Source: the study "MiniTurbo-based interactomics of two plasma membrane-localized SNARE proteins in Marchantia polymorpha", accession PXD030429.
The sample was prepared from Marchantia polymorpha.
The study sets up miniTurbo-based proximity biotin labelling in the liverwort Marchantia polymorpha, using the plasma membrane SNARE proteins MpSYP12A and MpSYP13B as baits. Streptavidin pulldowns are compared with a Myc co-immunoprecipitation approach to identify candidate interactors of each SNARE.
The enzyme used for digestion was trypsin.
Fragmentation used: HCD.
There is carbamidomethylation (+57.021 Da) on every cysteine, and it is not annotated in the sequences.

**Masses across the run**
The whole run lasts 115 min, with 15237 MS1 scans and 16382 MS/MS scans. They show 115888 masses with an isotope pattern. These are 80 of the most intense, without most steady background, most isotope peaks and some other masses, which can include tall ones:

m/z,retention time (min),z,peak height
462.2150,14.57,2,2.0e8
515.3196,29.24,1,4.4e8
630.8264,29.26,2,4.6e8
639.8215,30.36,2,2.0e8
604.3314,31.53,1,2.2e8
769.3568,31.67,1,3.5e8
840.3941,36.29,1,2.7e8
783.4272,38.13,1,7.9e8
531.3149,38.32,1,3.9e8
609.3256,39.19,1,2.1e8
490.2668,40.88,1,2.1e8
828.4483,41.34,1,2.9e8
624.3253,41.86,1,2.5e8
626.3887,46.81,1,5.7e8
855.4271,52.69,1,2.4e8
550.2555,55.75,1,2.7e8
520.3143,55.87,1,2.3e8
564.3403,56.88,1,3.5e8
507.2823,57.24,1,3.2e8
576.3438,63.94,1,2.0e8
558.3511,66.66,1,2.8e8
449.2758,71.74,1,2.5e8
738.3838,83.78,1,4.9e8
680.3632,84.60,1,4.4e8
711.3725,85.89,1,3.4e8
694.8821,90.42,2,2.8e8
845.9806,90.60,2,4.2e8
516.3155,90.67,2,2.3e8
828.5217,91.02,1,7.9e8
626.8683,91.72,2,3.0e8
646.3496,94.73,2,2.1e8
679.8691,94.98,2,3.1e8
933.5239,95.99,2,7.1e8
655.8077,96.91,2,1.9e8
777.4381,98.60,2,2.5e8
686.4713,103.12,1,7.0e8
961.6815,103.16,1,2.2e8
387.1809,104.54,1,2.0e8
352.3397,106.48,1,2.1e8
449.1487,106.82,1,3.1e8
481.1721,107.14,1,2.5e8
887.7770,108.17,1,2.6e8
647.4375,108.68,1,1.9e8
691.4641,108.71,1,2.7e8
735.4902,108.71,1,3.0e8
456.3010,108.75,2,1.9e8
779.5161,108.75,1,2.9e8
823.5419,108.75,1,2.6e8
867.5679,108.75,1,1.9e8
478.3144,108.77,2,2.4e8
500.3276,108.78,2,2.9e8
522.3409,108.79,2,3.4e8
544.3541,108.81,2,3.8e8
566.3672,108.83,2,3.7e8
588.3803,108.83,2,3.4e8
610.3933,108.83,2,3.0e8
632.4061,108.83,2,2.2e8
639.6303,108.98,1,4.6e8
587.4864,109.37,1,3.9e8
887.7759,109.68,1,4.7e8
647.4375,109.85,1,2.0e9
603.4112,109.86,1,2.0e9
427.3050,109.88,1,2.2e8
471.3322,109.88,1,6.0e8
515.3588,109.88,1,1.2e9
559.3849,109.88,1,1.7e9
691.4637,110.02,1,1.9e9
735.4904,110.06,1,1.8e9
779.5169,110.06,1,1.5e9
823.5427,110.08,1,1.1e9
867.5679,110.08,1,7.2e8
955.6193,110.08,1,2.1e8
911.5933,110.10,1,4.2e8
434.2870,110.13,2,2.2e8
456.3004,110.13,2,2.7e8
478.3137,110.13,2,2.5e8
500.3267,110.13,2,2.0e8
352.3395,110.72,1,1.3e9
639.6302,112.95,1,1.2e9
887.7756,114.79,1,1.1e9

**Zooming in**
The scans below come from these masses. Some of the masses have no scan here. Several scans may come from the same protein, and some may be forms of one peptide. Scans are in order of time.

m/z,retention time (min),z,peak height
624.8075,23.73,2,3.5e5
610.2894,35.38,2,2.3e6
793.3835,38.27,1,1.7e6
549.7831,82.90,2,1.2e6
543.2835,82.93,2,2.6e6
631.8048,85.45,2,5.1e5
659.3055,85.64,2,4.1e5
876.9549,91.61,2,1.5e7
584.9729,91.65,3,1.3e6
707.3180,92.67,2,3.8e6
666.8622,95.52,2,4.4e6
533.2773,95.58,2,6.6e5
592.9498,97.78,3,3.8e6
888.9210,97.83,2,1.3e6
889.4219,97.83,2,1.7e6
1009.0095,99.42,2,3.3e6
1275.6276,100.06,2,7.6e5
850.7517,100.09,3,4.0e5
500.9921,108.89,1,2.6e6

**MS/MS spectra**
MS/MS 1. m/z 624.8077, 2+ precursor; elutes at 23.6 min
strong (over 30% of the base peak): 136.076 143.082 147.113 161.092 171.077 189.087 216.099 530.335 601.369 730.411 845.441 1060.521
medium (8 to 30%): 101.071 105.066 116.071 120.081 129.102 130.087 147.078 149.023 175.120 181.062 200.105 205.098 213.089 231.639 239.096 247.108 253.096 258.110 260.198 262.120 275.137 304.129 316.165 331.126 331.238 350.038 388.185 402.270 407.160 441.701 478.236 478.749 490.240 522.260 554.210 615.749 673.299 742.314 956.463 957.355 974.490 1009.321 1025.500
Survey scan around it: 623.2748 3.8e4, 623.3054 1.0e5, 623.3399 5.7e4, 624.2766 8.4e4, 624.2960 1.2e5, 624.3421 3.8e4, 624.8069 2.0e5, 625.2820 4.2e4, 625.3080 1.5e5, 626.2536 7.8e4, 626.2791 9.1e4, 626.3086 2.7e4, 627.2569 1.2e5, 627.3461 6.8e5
Labelled peaks: 147.11 y1 +K, 260.20 y2 +I, 331.24 y3 +A, 402.27 y4 +A, 530.34 y6 +GA, 601.37 y7 +A, 730.41 y8 +E, 845.44 y9 +D, 1060.52 y11 +SQ, 189.09 b2 +ST, 129.10 y1-H2O, 130.09 y1-NH3, 956.46 y10-NH3, 522.26 y11-NH3 2+, 171.08 b2-H2O, 258.11 b3-H2O, 161.09 a2, 143.08 int. AA, 200.11 int. AGA, 216.10 int. SQ, 331.13 int. SQD, 101.07 imm Q
Interpretation: STSQDEAGAAAIK, almost certain
Protein: HP domain-containing protein (AXG93_3911s1240, A0A176W4I2)

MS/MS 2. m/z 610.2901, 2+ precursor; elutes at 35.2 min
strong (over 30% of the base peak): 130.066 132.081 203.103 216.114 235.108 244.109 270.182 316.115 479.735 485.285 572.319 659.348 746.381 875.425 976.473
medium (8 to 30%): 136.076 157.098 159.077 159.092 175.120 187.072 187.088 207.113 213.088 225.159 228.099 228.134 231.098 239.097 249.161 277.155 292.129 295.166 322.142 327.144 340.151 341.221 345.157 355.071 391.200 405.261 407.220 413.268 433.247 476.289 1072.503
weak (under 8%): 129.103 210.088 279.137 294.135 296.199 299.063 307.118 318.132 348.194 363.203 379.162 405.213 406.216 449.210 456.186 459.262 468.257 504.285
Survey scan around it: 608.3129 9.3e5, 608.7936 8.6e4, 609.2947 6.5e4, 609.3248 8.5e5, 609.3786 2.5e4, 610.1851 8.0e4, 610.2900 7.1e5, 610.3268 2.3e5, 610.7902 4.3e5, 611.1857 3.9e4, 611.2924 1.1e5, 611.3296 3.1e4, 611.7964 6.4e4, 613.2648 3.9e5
Labelled peaks: 175.12 y1 +R, 485.29 y4 +PNV, 572.32 y5 +S, 659.35 y6 +S, 746.38 y7 +S, 875.43 y8 +E, 976.47 y9 +T, 244.11 b2 +GW, 345.16 b3 +T, 468.26 y4-NH3, 479.74 y9-H2O 2+, 327.14 b3-H2O, 456.19 b4-H2O, 216.11 a2, 203.10 int. TE-CO, 213.09 int. TE-H2O, 231.10 int. TE, 318.13 int. TES, 159.09 imm W
Interpretation: GWTESSSPNVR, almost certain
Protein: Coatomer subunit alpha (AXG93_3671s1210, A0A176WJ72)

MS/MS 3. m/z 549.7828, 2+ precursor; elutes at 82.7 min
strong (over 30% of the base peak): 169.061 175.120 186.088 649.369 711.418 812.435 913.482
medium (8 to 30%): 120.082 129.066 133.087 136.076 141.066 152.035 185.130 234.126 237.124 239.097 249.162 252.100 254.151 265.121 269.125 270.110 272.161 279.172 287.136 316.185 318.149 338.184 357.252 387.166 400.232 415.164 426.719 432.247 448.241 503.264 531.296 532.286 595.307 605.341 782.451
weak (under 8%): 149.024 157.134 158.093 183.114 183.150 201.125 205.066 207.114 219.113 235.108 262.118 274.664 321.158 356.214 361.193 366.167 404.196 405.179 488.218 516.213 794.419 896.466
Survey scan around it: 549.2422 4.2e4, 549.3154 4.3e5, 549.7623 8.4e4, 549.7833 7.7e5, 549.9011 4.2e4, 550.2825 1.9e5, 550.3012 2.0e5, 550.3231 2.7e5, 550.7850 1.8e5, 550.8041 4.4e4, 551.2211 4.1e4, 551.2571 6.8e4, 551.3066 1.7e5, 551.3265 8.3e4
Labelled peaks: 175.12 y1 +R, 338.18 y2 +Y, 274.66 y4 2+ +PI, 649.37 y5 +T, 812.44 y6 +Y, 913.48 y7 +T, 186.09 b2 +GQ, 287.14 b3 +T, 321.16 y2-NH3, 531.30 y4-NH3, 316.19 y5-H2O 2+, 794.42 y6-H2O, 448.24 y7-H2O 2+, 169.06 b2-NH3, 269.13 b3-H2O, 270.11 b3-NH3, 158.09 a2, 237.12 int. TY-CO, 265.12 int. TY, 366.17 int. TYT, 136.08 imm Y
Interpretation: GQTYTPIYR, almost certain
Protein: Coatomer subunit alpha (AXG93_3671s1210, A0A176WJ72)

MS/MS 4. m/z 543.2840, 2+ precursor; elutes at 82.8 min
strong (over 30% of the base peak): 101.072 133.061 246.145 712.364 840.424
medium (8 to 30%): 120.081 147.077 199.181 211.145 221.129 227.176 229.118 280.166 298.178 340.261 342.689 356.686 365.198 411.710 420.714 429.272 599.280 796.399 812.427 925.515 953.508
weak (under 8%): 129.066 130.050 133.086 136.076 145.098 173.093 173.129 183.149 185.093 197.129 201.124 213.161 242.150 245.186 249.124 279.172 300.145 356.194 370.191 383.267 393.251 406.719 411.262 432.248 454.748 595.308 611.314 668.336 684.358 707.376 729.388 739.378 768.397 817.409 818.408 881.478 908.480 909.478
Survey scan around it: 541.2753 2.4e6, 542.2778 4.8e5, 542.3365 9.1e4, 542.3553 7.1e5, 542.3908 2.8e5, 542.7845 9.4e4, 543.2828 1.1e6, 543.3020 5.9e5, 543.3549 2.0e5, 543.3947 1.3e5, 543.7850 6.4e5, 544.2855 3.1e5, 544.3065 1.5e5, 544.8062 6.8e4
Labelled peaks: 133.06 y1 +N, 246.15 y2 +L, 599.28 b5, 300.15 b5 2+, 712.36 b6 +L, 356.69 b6 2+, 840.42 b7 +Q, 420.71 b7 2+, 953.51 b8 +L, 229.12 y2-NH3, 356.19 y3-H2O, 411.71 b7-H2O 2+, 812.43 a7, 925.52 a8, 242.15 int. LQ, 611.31 int. PRDEL, 739.38 int. PRDELQ, 101.07 imm Q
Interpretation: TPRDELQLN, highly likely
Protein: Coatomer subunit alpha (AXG93_3671s1210, A0A176WJ72)

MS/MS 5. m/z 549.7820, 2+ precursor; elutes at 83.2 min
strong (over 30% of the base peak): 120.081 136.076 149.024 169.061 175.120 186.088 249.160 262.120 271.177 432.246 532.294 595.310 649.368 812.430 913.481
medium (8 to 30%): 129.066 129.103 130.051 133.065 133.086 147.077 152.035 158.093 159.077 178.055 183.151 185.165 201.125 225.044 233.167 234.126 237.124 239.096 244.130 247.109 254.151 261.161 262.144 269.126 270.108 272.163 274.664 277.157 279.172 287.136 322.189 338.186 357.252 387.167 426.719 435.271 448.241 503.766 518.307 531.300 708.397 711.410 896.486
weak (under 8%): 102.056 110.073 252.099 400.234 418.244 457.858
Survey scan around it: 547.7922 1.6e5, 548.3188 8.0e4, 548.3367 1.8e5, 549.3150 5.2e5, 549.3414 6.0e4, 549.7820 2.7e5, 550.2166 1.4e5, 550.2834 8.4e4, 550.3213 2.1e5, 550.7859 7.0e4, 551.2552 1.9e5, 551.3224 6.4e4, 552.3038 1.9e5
Same precursor as scan 3. Recurring here: scan 3's b2, b3, y1, y2, y4 2+, y5, y6 and y7.
Labelled peaks: 175.12 y1 +R, 338.19 y2 +Y, 274.66 y4 2+ +PI, 649.37 y5 +T, 812.43 y6 +Y, 913.48 y7 +T, 186.09 b2 +GQ, 287.14 b3 +T, 448.24 y7-H2O 2+, 169.06 b2-NH3, 269.13 b3-H2O, 270.11 b3-NH3, 158.09 a2, 136.08 imm Y
Interpretation: GQTYTPIYR, almost certain
Protein: Coatomer subunit alpha (AXG93_3671s1210, A0A176WJ72)

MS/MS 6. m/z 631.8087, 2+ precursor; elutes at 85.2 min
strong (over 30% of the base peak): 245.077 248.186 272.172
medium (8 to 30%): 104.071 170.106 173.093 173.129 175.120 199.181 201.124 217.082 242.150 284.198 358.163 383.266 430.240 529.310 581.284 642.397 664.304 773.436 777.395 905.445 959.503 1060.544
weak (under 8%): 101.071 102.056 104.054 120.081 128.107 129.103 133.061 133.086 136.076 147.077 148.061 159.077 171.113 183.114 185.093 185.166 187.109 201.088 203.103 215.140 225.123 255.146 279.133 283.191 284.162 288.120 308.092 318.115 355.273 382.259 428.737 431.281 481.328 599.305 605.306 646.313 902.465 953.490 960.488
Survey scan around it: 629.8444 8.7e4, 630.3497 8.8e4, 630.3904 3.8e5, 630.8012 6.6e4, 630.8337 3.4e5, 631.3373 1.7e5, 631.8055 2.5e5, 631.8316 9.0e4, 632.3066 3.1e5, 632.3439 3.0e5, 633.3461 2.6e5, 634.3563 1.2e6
Labelled peaks: 175.12 y1 +R, 272.17 y2 +P, 664.30 y5 +NYD, 777.40 y6 +L, 905.45 y7 +Q, 245.08 b2 +DE, 358.16 b3 +L, 599.31 b5 +QL, 255.15 y2-NH3, 581.28 b5-H2O, 217.08 a2, 101.07 imm Q, 102.06 imm E, 136.08 imm Y
Interpretation: DELQLNYDPR, highly likely
Protein: Coatomer subunit alpha (AXG93_3671s1210, A0A176WJ72)

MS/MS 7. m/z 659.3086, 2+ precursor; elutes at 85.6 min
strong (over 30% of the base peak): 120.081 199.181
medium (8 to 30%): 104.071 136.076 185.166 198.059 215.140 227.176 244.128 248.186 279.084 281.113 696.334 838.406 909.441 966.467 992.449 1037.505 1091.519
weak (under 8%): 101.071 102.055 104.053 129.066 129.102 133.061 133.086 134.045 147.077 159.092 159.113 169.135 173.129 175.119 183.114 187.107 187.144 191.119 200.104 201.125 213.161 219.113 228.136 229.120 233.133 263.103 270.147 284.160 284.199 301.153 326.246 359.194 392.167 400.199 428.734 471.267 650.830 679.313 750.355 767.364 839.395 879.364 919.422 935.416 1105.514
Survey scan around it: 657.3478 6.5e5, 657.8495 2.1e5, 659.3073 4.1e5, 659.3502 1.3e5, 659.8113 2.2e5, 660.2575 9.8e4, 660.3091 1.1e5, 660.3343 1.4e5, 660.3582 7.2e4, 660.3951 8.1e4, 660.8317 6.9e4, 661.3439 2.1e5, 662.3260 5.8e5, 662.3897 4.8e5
Labelled peaks: 134.05 y1 +D, 281.11 y2 +F, 359.19 b4, 696.33 b7 +AEH, 767.36 b8 +A, 838.41 b9 +A, 909.44 b10 +A, 966.47 b11 +G, 1037.51 b12 +A, 263.10 y2-H2O, 270.15 b3-H2O, 147.08 a2, 200.10 int. AAG, 102.06 imm E, 120.08 imm F
Interpretation: SSLAAEHAAAGAFD, almost certain
Protein: Coatomer subunit alpha (AXG93_3671s1210, A0A176WJ72)

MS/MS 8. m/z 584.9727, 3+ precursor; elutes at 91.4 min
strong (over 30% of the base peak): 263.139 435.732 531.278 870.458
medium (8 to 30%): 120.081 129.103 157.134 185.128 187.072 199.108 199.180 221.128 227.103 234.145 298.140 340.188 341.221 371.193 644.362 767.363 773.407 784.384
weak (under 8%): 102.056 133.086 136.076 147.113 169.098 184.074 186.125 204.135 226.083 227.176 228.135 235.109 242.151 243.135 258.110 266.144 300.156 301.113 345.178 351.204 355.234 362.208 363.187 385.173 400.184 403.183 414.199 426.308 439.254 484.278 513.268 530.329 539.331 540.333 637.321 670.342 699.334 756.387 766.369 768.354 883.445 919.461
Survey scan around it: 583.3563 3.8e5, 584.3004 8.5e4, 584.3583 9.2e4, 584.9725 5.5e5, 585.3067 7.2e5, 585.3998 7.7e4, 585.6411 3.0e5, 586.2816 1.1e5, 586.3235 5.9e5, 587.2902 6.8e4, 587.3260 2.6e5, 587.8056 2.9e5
Labelled peaks: 147.11 y1 +K, 234.15 y2 +S, 363.19 y3 +E, 531.28 y5 +PA, 266.14 y5 2+, 644.36 y6 +L, 773.41 y7 +E, 870.46 y8 +P, 435.73 y8 2+, 756.39 y14 2+, 185.13 b2 +LA, 242.15 b3 +G, 371.19 b4 +E, 484.28 b5 +L, 670.34 b7 +GE, 784.38 b8 +N, 883.45 b9 +V, 129.10 y1-H2O, 345.18 y3-H2O, 513.27 y5-H2O, 766.37 b8-H2O, 767.36 b8-NH3, 157.13 a2, 169.10 int. PA, 187.07 int. GE, 199.11 int. PE-CO, 227.10 int. PE, 243.14 int. EL, 258.11 int. AGE, 298.14 int. PAE, 300.16 int. GEL, 301.11 int. GEN, 340.19 int. PEL, 385.17 int. PAES, 400.18 int. GENV, 414.20 int. LGEN, 439.25 int. VPEL, 637.32 int. PELPAE, 102.06 imm E
Interpretation: LAGELGENVPELPAESK, almost certain
Protein: Coatomer subunit alpha (AXG93_3671s1210, A0A176WJ72)

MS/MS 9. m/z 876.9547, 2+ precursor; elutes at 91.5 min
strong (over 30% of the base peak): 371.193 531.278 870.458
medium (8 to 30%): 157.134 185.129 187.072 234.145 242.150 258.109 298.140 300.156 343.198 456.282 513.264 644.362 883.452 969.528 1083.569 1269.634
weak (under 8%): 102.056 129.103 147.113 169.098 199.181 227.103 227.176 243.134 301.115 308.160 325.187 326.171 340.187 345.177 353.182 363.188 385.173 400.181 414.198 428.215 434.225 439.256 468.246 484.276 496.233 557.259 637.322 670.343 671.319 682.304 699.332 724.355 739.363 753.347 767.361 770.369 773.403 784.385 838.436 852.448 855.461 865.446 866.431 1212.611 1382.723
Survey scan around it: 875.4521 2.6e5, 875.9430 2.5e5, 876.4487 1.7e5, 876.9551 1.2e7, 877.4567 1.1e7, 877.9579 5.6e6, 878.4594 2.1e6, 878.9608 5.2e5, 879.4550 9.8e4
Same neutral mass as scan 8, at another charge and at about the same time. The peaks in common include scan 8's b9, y1, y2, y3, y5, y6, y7 and y8.
Labelled peaks: 147.11 y1 +K, 234.15 y2 +S, 363.19 y3 +E, 434.23 y4 +A, 531.28 y5 +P, 644.36 y6 +L, 773.40 y7 +E, 870.46 y8 +P, 969.53 y9 +V, 1083.57 y10 +N, 1212.61 y11 +E, 1269.63 y12 +G, 1382.72 y13 +L, 185.13 b2 +LA, 242.15 b3 +G, 371.19 b4 +E, 484.28 b5 +L, 670.34 b7 +GE, 784.39 b8 +N, 883.45 b9 +V, 129.10 y1-H2O, 345.18 y3-H2O, 513.26 y5-H2O, 852.45 y8-H2O, 353.18 b4-H2O, 767.36 b8-NH3, 865.45 b9-H2O, 866.43 b9-NH3, 157.13 a2, 343.20 a4, 456.28 a5, 855.46 a9, 169.10 int. PA, 187.07 int. GE, 227.10 int. PE, 243.13 int. EL, 258.11 int. AGE, 298.14 int. PAE, 300.16 int. GEL, 301.12 int. GEN, 308.16 int. VPE-H2O, 326.17 int. VPE, 340.19 int. PEL, 385.17 int. PAES, 400.18 int. GENV, 414.20 int. LGEN, 439.26 int. VPEL, 637.32 int. PELPAE, 102.06 imm E
Interpretation: LAGELGENVPELPAESK, almost certain
Protein: Coatomer subunit alpha (AXG93_3671s1210, A0A176WJ72)

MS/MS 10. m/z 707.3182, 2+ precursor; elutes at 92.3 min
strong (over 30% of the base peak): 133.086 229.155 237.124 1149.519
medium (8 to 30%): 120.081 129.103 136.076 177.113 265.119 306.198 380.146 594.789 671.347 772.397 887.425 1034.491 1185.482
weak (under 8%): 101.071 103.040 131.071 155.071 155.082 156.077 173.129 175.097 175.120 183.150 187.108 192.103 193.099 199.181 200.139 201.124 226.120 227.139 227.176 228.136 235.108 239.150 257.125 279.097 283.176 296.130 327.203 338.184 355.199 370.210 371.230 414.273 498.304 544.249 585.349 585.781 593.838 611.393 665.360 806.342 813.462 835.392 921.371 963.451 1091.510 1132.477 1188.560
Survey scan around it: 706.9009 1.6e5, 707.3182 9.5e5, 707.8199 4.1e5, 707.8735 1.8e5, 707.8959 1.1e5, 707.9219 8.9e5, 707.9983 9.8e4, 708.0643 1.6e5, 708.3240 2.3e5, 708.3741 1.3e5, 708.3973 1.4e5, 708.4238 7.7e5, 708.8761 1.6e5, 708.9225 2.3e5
Labelled peaks: 229.16 y2 +PL, 671.35 y6, 772.40 y7 +T, 887.43 y8 +D, 1034.49 y9 +F, 1149.52 y10 +D, 265.12 b2 +TY, 380.15 b3 +D, 1185.48 b10, 237.12 a2, 279.10 int. YD, 120.08 imm F, 136.08 imm Y
Interpretation: TYDFDTGRDNPL, almost certain
Protein: Coatomer subunit alpha (AXG93_3671s1210, A0A176WJ72)

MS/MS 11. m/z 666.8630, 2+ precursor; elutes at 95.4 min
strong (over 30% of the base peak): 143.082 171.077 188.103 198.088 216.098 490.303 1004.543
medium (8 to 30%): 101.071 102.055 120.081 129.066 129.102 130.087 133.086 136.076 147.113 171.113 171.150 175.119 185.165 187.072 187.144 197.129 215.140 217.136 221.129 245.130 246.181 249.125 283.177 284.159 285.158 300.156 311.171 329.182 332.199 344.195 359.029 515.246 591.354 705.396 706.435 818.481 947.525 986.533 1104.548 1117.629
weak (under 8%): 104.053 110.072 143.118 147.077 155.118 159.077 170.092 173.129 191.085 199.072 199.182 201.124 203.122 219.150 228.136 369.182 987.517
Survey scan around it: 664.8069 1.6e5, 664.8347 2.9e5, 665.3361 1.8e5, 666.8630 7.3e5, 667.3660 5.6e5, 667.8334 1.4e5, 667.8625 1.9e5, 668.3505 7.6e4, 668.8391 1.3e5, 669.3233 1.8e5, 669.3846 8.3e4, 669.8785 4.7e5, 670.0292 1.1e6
Labelled peaks: 147.11 y1 +K, 246.18 y2 +V, 490.30 y4 +PF, 591.35 y5 +T, 705.40 y6 +N, 818.48 y7 +L, 947.53 y8 +E, 1004.54 y9 +G, 1117.63 y10 +L, 216.10 b2 +NT, 329.18 b3 +L, 515.25 b5 +GE, 129.10 y1-H2O, 130.09 y1-NH3, 344.20 y6-H2O 2+, 986.53 y9-H2O, 987.52 y9-NH3, 198.09 b2-H2O, 199.07 b2-NH3, 311.17 b3-H2O, 369.18 b4-NH3, 188.10 a2, 143.12 int. LG-CO, 159.08 int. GE-CO, 171.11 int. LG, 187.07 int. GE, 187.14 int. TL-CO, 197.13 int. TL-H2O, 215.14 int. TL, 217.14 int. PF-CO, 228.14 int. LN, 245.13 int. PF, 300.16 int. LGE, 102.06 imm E, 120.08 imm F
Interpretation: NTLGELNTPFVK, almost certain
Protein: Coatomer subunit alpha (AXG93_3671s1210, A0A176WJ72)

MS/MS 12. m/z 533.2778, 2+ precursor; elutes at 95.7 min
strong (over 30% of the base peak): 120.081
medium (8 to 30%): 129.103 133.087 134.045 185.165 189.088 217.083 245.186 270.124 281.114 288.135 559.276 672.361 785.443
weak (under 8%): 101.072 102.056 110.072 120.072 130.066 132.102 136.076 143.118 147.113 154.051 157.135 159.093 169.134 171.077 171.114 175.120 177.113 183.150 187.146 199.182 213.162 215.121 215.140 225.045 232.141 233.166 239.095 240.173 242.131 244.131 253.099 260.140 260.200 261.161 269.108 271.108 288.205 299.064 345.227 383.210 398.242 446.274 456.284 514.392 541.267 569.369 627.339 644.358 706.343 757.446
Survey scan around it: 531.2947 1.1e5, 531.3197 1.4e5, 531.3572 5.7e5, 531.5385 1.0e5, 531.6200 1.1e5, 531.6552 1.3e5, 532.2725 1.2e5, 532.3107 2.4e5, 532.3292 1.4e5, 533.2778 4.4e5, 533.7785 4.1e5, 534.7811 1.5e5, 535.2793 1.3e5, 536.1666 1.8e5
Labelled peaks: 134.05 y1 +D, 281.11 y2 +F, 217.08 b2 +SE, 559.28 b5 +DKV, 672.36 b6 +I, 785.44 b7 +L, 541.27 b5-H2O, 189.09 a2, 757.45 a7, 185.17 int. VI-CO, 213.16 int. VI, 233.17 int. LF-CO, 244.13 int. DK, 261.16 int. LF, 456.28 int. DKVI, 102.06 imm E, 120.08 imm F
Interpretation: SEDKVILFD, almost certain
Protein: Coatomer subunit alpha (AXG93_3671s1210, A0A176WJ72)

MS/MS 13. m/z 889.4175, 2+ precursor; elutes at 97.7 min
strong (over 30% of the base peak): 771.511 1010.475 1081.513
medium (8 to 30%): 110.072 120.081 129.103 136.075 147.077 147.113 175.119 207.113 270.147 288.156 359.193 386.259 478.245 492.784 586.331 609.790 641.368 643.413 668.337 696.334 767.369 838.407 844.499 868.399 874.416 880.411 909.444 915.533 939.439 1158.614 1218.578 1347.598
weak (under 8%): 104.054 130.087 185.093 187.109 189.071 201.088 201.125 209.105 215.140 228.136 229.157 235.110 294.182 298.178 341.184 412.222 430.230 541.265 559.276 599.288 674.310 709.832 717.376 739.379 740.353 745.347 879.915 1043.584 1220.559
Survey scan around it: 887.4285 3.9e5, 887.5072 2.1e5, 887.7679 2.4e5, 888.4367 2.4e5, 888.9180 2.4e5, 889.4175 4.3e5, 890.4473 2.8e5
Labelled peaks: 175.12 y1 +R, 478.25 y4 +TAM, 868.40 y8, 939.44 y9 +A, 1010.48 y10 +A, 1081.51 y11 +A, 541.27 y11 2+, 1218.58 y12 +H, 609.79 y12 2+, 674.31 y13 2+ +E, 709.83 y14 2+ +A, 745.35 y15 2+ +A, 288.16 b3 +SSL, 359.19 b4 +A, 430.23 b5 +A, 559.28 b6 +E, 696.33 b7 +H, 767.37 b8 +A, 838.41 b9 +A, 909.44 b10 +A, 270.15 b3-H2O, 341.18 b4-H2O, 412.22 b5-H2O, 147.08 a2, 668.34 a7, 739.38 a8, 879.92 prec-H2O 2+, 880.41 prec-NH3 2+, 201.09 int. AE, 201.13 int. SL, 209.11 int. HA, 104.05 imm M, 110.07 imm H, 120.08 imm F
Interpretation: SSLAAEHAAAGAFDTAMR with an M+1 precursor, highly likely
Protein: Coatomer subunit alpha (AXG93_3671s1210, A0A176WJ72)

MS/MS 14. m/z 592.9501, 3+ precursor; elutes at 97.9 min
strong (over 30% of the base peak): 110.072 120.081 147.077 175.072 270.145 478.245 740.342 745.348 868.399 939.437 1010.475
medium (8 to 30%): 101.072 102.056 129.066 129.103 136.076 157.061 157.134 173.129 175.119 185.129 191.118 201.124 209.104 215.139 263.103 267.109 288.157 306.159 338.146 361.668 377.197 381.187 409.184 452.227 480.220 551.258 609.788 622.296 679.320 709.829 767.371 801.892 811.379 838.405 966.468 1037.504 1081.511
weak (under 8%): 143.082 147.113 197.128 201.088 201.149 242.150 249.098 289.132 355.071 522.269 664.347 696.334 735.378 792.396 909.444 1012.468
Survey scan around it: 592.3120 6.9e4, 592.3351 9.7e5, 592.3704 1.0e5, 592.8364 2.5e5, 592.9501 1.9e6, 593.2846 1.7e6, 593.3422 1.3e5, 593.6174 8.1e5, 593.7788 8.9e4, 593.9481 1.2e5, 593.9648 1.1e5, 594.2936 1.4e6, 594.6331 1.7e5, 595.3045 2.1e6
Against scan 7, this peptide measures about 459.23 Da heavier. Shared peaks include that scan's b7, b8, b9, b10, b11 and b12. Moved by the same mass: scan 7's y2 to 740.34 (y6 here).
Labelled peaks: 175.12 y1 +R, 306.16 y2 +M, 377.20 y3 +A, 478.25 y4 +T, 740.34 y6 +FD, 811.38 y7 +A, 868.40 y8 +G, 939.44 y9 +A, 1010.48 y10 +A, 1081.51 y11 +A, 609.79 y12 2+ +H, 709.83 y14 2+ +AE, 745.35 y15 2+ +A, 801.89 y16 2+ +L, 175.07 b2 +SS, 288.16 b3 +L, 696.33 b7, 767.37 b8 +A, 838.41 b9 +A, 909.44 b10 +A, 966.47 b11 +G, 1037.50 b12 +A, 289.13 y2-NH3, 361.67 y6-H2O 2+, 157.06 b2-H2O, 270.15 b3-H2O, 147.08 a2, 101.07 int. AG-CO, 129.07 int. AG, 143.08 int. AA, 157.13 int. LA-CO, 173.13 int. SL-CO, 185.13 int. LA, 201.09 int. AE, 201.12 int. SL, 209.10 int. HA, 249.10 int. EH-H2O, 263.10 int. FD, 267.11 int. EH, 338.15 int. AEH, 409.18 int. AAEH, 102.06 imm E, 110.07 imm H, 120.08 imm F
Interpretation: SSLAAEHAAAGAFDTAMR, almost certain
Protein: Coatomer subunit alpha (AXG93_3671s1210, A0A176WJ72)

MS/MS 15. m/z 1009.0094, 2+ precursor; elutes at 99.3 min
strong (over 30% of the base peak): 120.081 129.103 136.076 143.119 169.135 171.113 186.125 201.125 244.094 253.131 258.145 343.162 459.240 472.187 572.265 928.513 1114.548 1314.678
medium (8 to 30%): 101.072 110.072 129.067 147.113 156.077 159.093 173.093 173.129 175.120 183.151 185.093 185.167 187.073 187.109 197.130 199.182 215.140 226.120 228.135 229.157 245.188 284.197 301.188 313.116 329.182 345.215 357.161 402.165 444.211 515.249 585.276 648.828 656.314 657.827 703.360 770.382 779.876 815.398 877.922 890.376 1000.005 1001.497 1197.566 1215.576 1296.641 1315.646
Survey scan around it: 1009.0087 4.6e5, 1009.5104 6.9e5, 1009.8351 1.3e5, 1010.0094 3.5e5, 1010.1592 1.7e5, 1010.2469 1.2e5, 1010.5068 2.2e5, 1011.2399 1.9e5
Labelled peaks: 245.19 y2 +LL, 703.36 y8, 186.13 b2 +GK, 459.24 b4 +IC, 815.40 b7 +PVC, 1114.55 b10 +DLA, 1215.58 b11 +T, 1314.68 b12 +V, 657.83 b12 2+, 284.20 y3-H2O, 1197.57 b11-H2O, 1296.64 b12-H2O, 648.83 b12-H2O 2+, 770.38 b15-H2O 2+, 877.92 b18-H2O 2+, 1000.01 prec-H2O 2+, 228.14 int. VGA, 244.09 int. GAD, 258.15 int. TVG, 329.18 int. ATVG, 343.16 int. VGAD, 357.16 int. CPV, 472.19 int. PVCD, 585.28 int. PVCDL, 656.31 int. PVCDLA
Interpretation: GKICPVCDLATVGADASGLL, more likely than not
Protein: Coatomer subunit alpha (AXG93_3671s1210, A0A176WJ72), if the peptide is right

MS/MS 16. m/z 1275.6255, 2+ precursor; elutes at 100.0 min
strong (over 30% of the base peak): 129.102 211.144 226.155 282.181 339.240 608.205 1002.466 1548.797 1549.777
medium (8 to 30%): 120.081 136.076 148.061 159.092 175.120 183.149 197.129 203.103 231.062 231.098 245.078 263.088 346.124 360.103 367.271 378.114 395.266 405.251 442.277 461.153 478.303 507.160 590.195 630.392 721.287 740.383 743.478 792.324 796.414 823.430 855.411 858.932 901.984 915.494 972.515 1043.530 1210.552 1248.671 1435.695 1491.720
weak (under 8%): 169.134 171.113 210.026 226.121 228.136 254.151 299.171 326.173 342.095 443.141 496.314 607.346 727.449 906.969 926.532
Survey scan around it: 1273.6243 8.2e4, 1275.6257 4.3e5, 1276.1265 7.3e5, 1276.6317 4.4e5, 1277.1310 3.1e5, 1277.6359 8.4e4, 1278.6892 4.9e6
Labelled peaks: 148.06 y1 +E, 263.09 y2 +D, 378.11 y3 +D, 507.16 y4 +E, 608.21 y5 +T, 721.29 y6 +I, 792.32 y7 +A, 1002.47 y9 +PL, 211.14 b2 +LP, 339.24 b3 +K, 630.39 b6 +PPP, 743.48 b7 +I, 1248.67 b11, 1548.80 b14 +NGE, 823.43 b15 2+ +P, 915.49 b17 2+ +LA, 245.08 y2-H2O, 360.10 y3-H2O, 590.20 y5-H2O, 1210.55 y22-NH3 2+, 906.97 b17-NH3 2+, 183.15 a2, 203.10 int. TE-CO, 226.16 int. PK, 231.06 int. DD, 231.10 int. TE, 282.18 int. PLA, 346.12 int. TED, 395.27 int. PLAI, 405.25 int. PPPI, 461.15 int. TEDD, 496.31 int. PLAIT, 120.08 imm F, 159.09 imm W
Interpretation: LPKPPPIWGFDNGEPLAITEDDE, almost certain
Protein: 50S ribosomal protein 6, chloroplastic (Mp_4g21280, A0AAF6BC92)

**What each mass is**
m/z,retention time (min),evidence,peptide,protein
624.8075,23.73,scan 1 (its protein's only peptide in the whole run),STSQDEAGAAAIK,HP domain-containing protein (A0A176W4I2) (rests on one peptide)
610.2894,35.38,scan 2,GWTESSSPNVR,Coatomer subunit alpha (A0A176WJ72)
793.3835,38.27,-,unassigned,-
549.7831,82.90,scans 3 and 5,GQTYTPIYR,Coatomer subunit alpha (A0A176WJ72)
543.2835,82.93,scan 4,TPRDELQLN,Coatomer subunit alpha (A0A176WJ72)
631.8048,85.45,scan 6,DELQLNYDPR,Coatomer subunit alpha (A0A176WJ72)
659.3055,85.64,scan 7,SSLAAEHAAAGAFD,Coatomer subunit alpha (A0A176WJ72)
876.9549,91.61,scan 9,LAGELGENVPELPAESK,Coatomer subunit alpha (A0A176WJ72)
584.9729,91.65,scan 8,LAGELGENVPELPAESK,Coatomer subunit alpha (A0A176WJ72)
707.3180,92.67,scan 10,TYDFDTGRDNPL,Coatomer subunit alpha (A0A176WJ72)
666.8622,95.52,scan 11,NTLGELNTPFVK,Coatomer subunit alpha (A0A176WJ72)
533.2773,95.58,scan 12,SEDKVILFD,Coatomer subunit alpha (A0A176WJ72)
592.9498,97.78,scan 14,SSLAAEHAAAGAFDTAMR,Coatomer subunit alpha (A0A176WJ72)
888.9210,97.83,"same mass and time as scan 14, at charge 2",SSLAAEHAAAGAFDTAMR,Coatomer subunit alpha (A0A176WJ72)
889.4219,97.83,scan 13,SSLAAEHAAAGAFDTAMR with an M+1 precursor,Coatomer subunit alpha (A0A176WJ72)
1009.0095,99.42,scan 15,GKICPVCDLATVGADASGLL (uncertain),"Coatomer subunit alpha (A0A176WJ72), if the peptide is right"
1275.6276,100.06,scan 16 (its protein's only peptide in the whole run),LPKPPPIWGFDNGEPLAITEDDE,"50S ribosomal protein 6, chloroplastic (A0AAF6BC92) (rests on one peptide)"
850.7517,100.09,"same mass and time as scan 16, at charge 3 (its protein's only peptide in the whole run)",LPKPPPIWGFDNGEPLAITEDDE,"50S ribosomal protein 6, chloroplastic (A0AAF6BC92) (rests on one peptide)"
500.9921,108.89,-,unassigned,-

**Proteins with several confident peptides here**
- Scans 2, 3, 4, 5, 6, 7, 8, 9, 10, 11, 12, 13 and 14: 10 peptides of Coatomer subunit alpha (AXG93_3671s1210, A0A176WJ72). These scans cover residues 342-353, 471-479, 484-495, 777-793, 919-936, 981-991, 1144-1156 and 1163-1171 of its 1264 residues. Scan 15 may belong here too.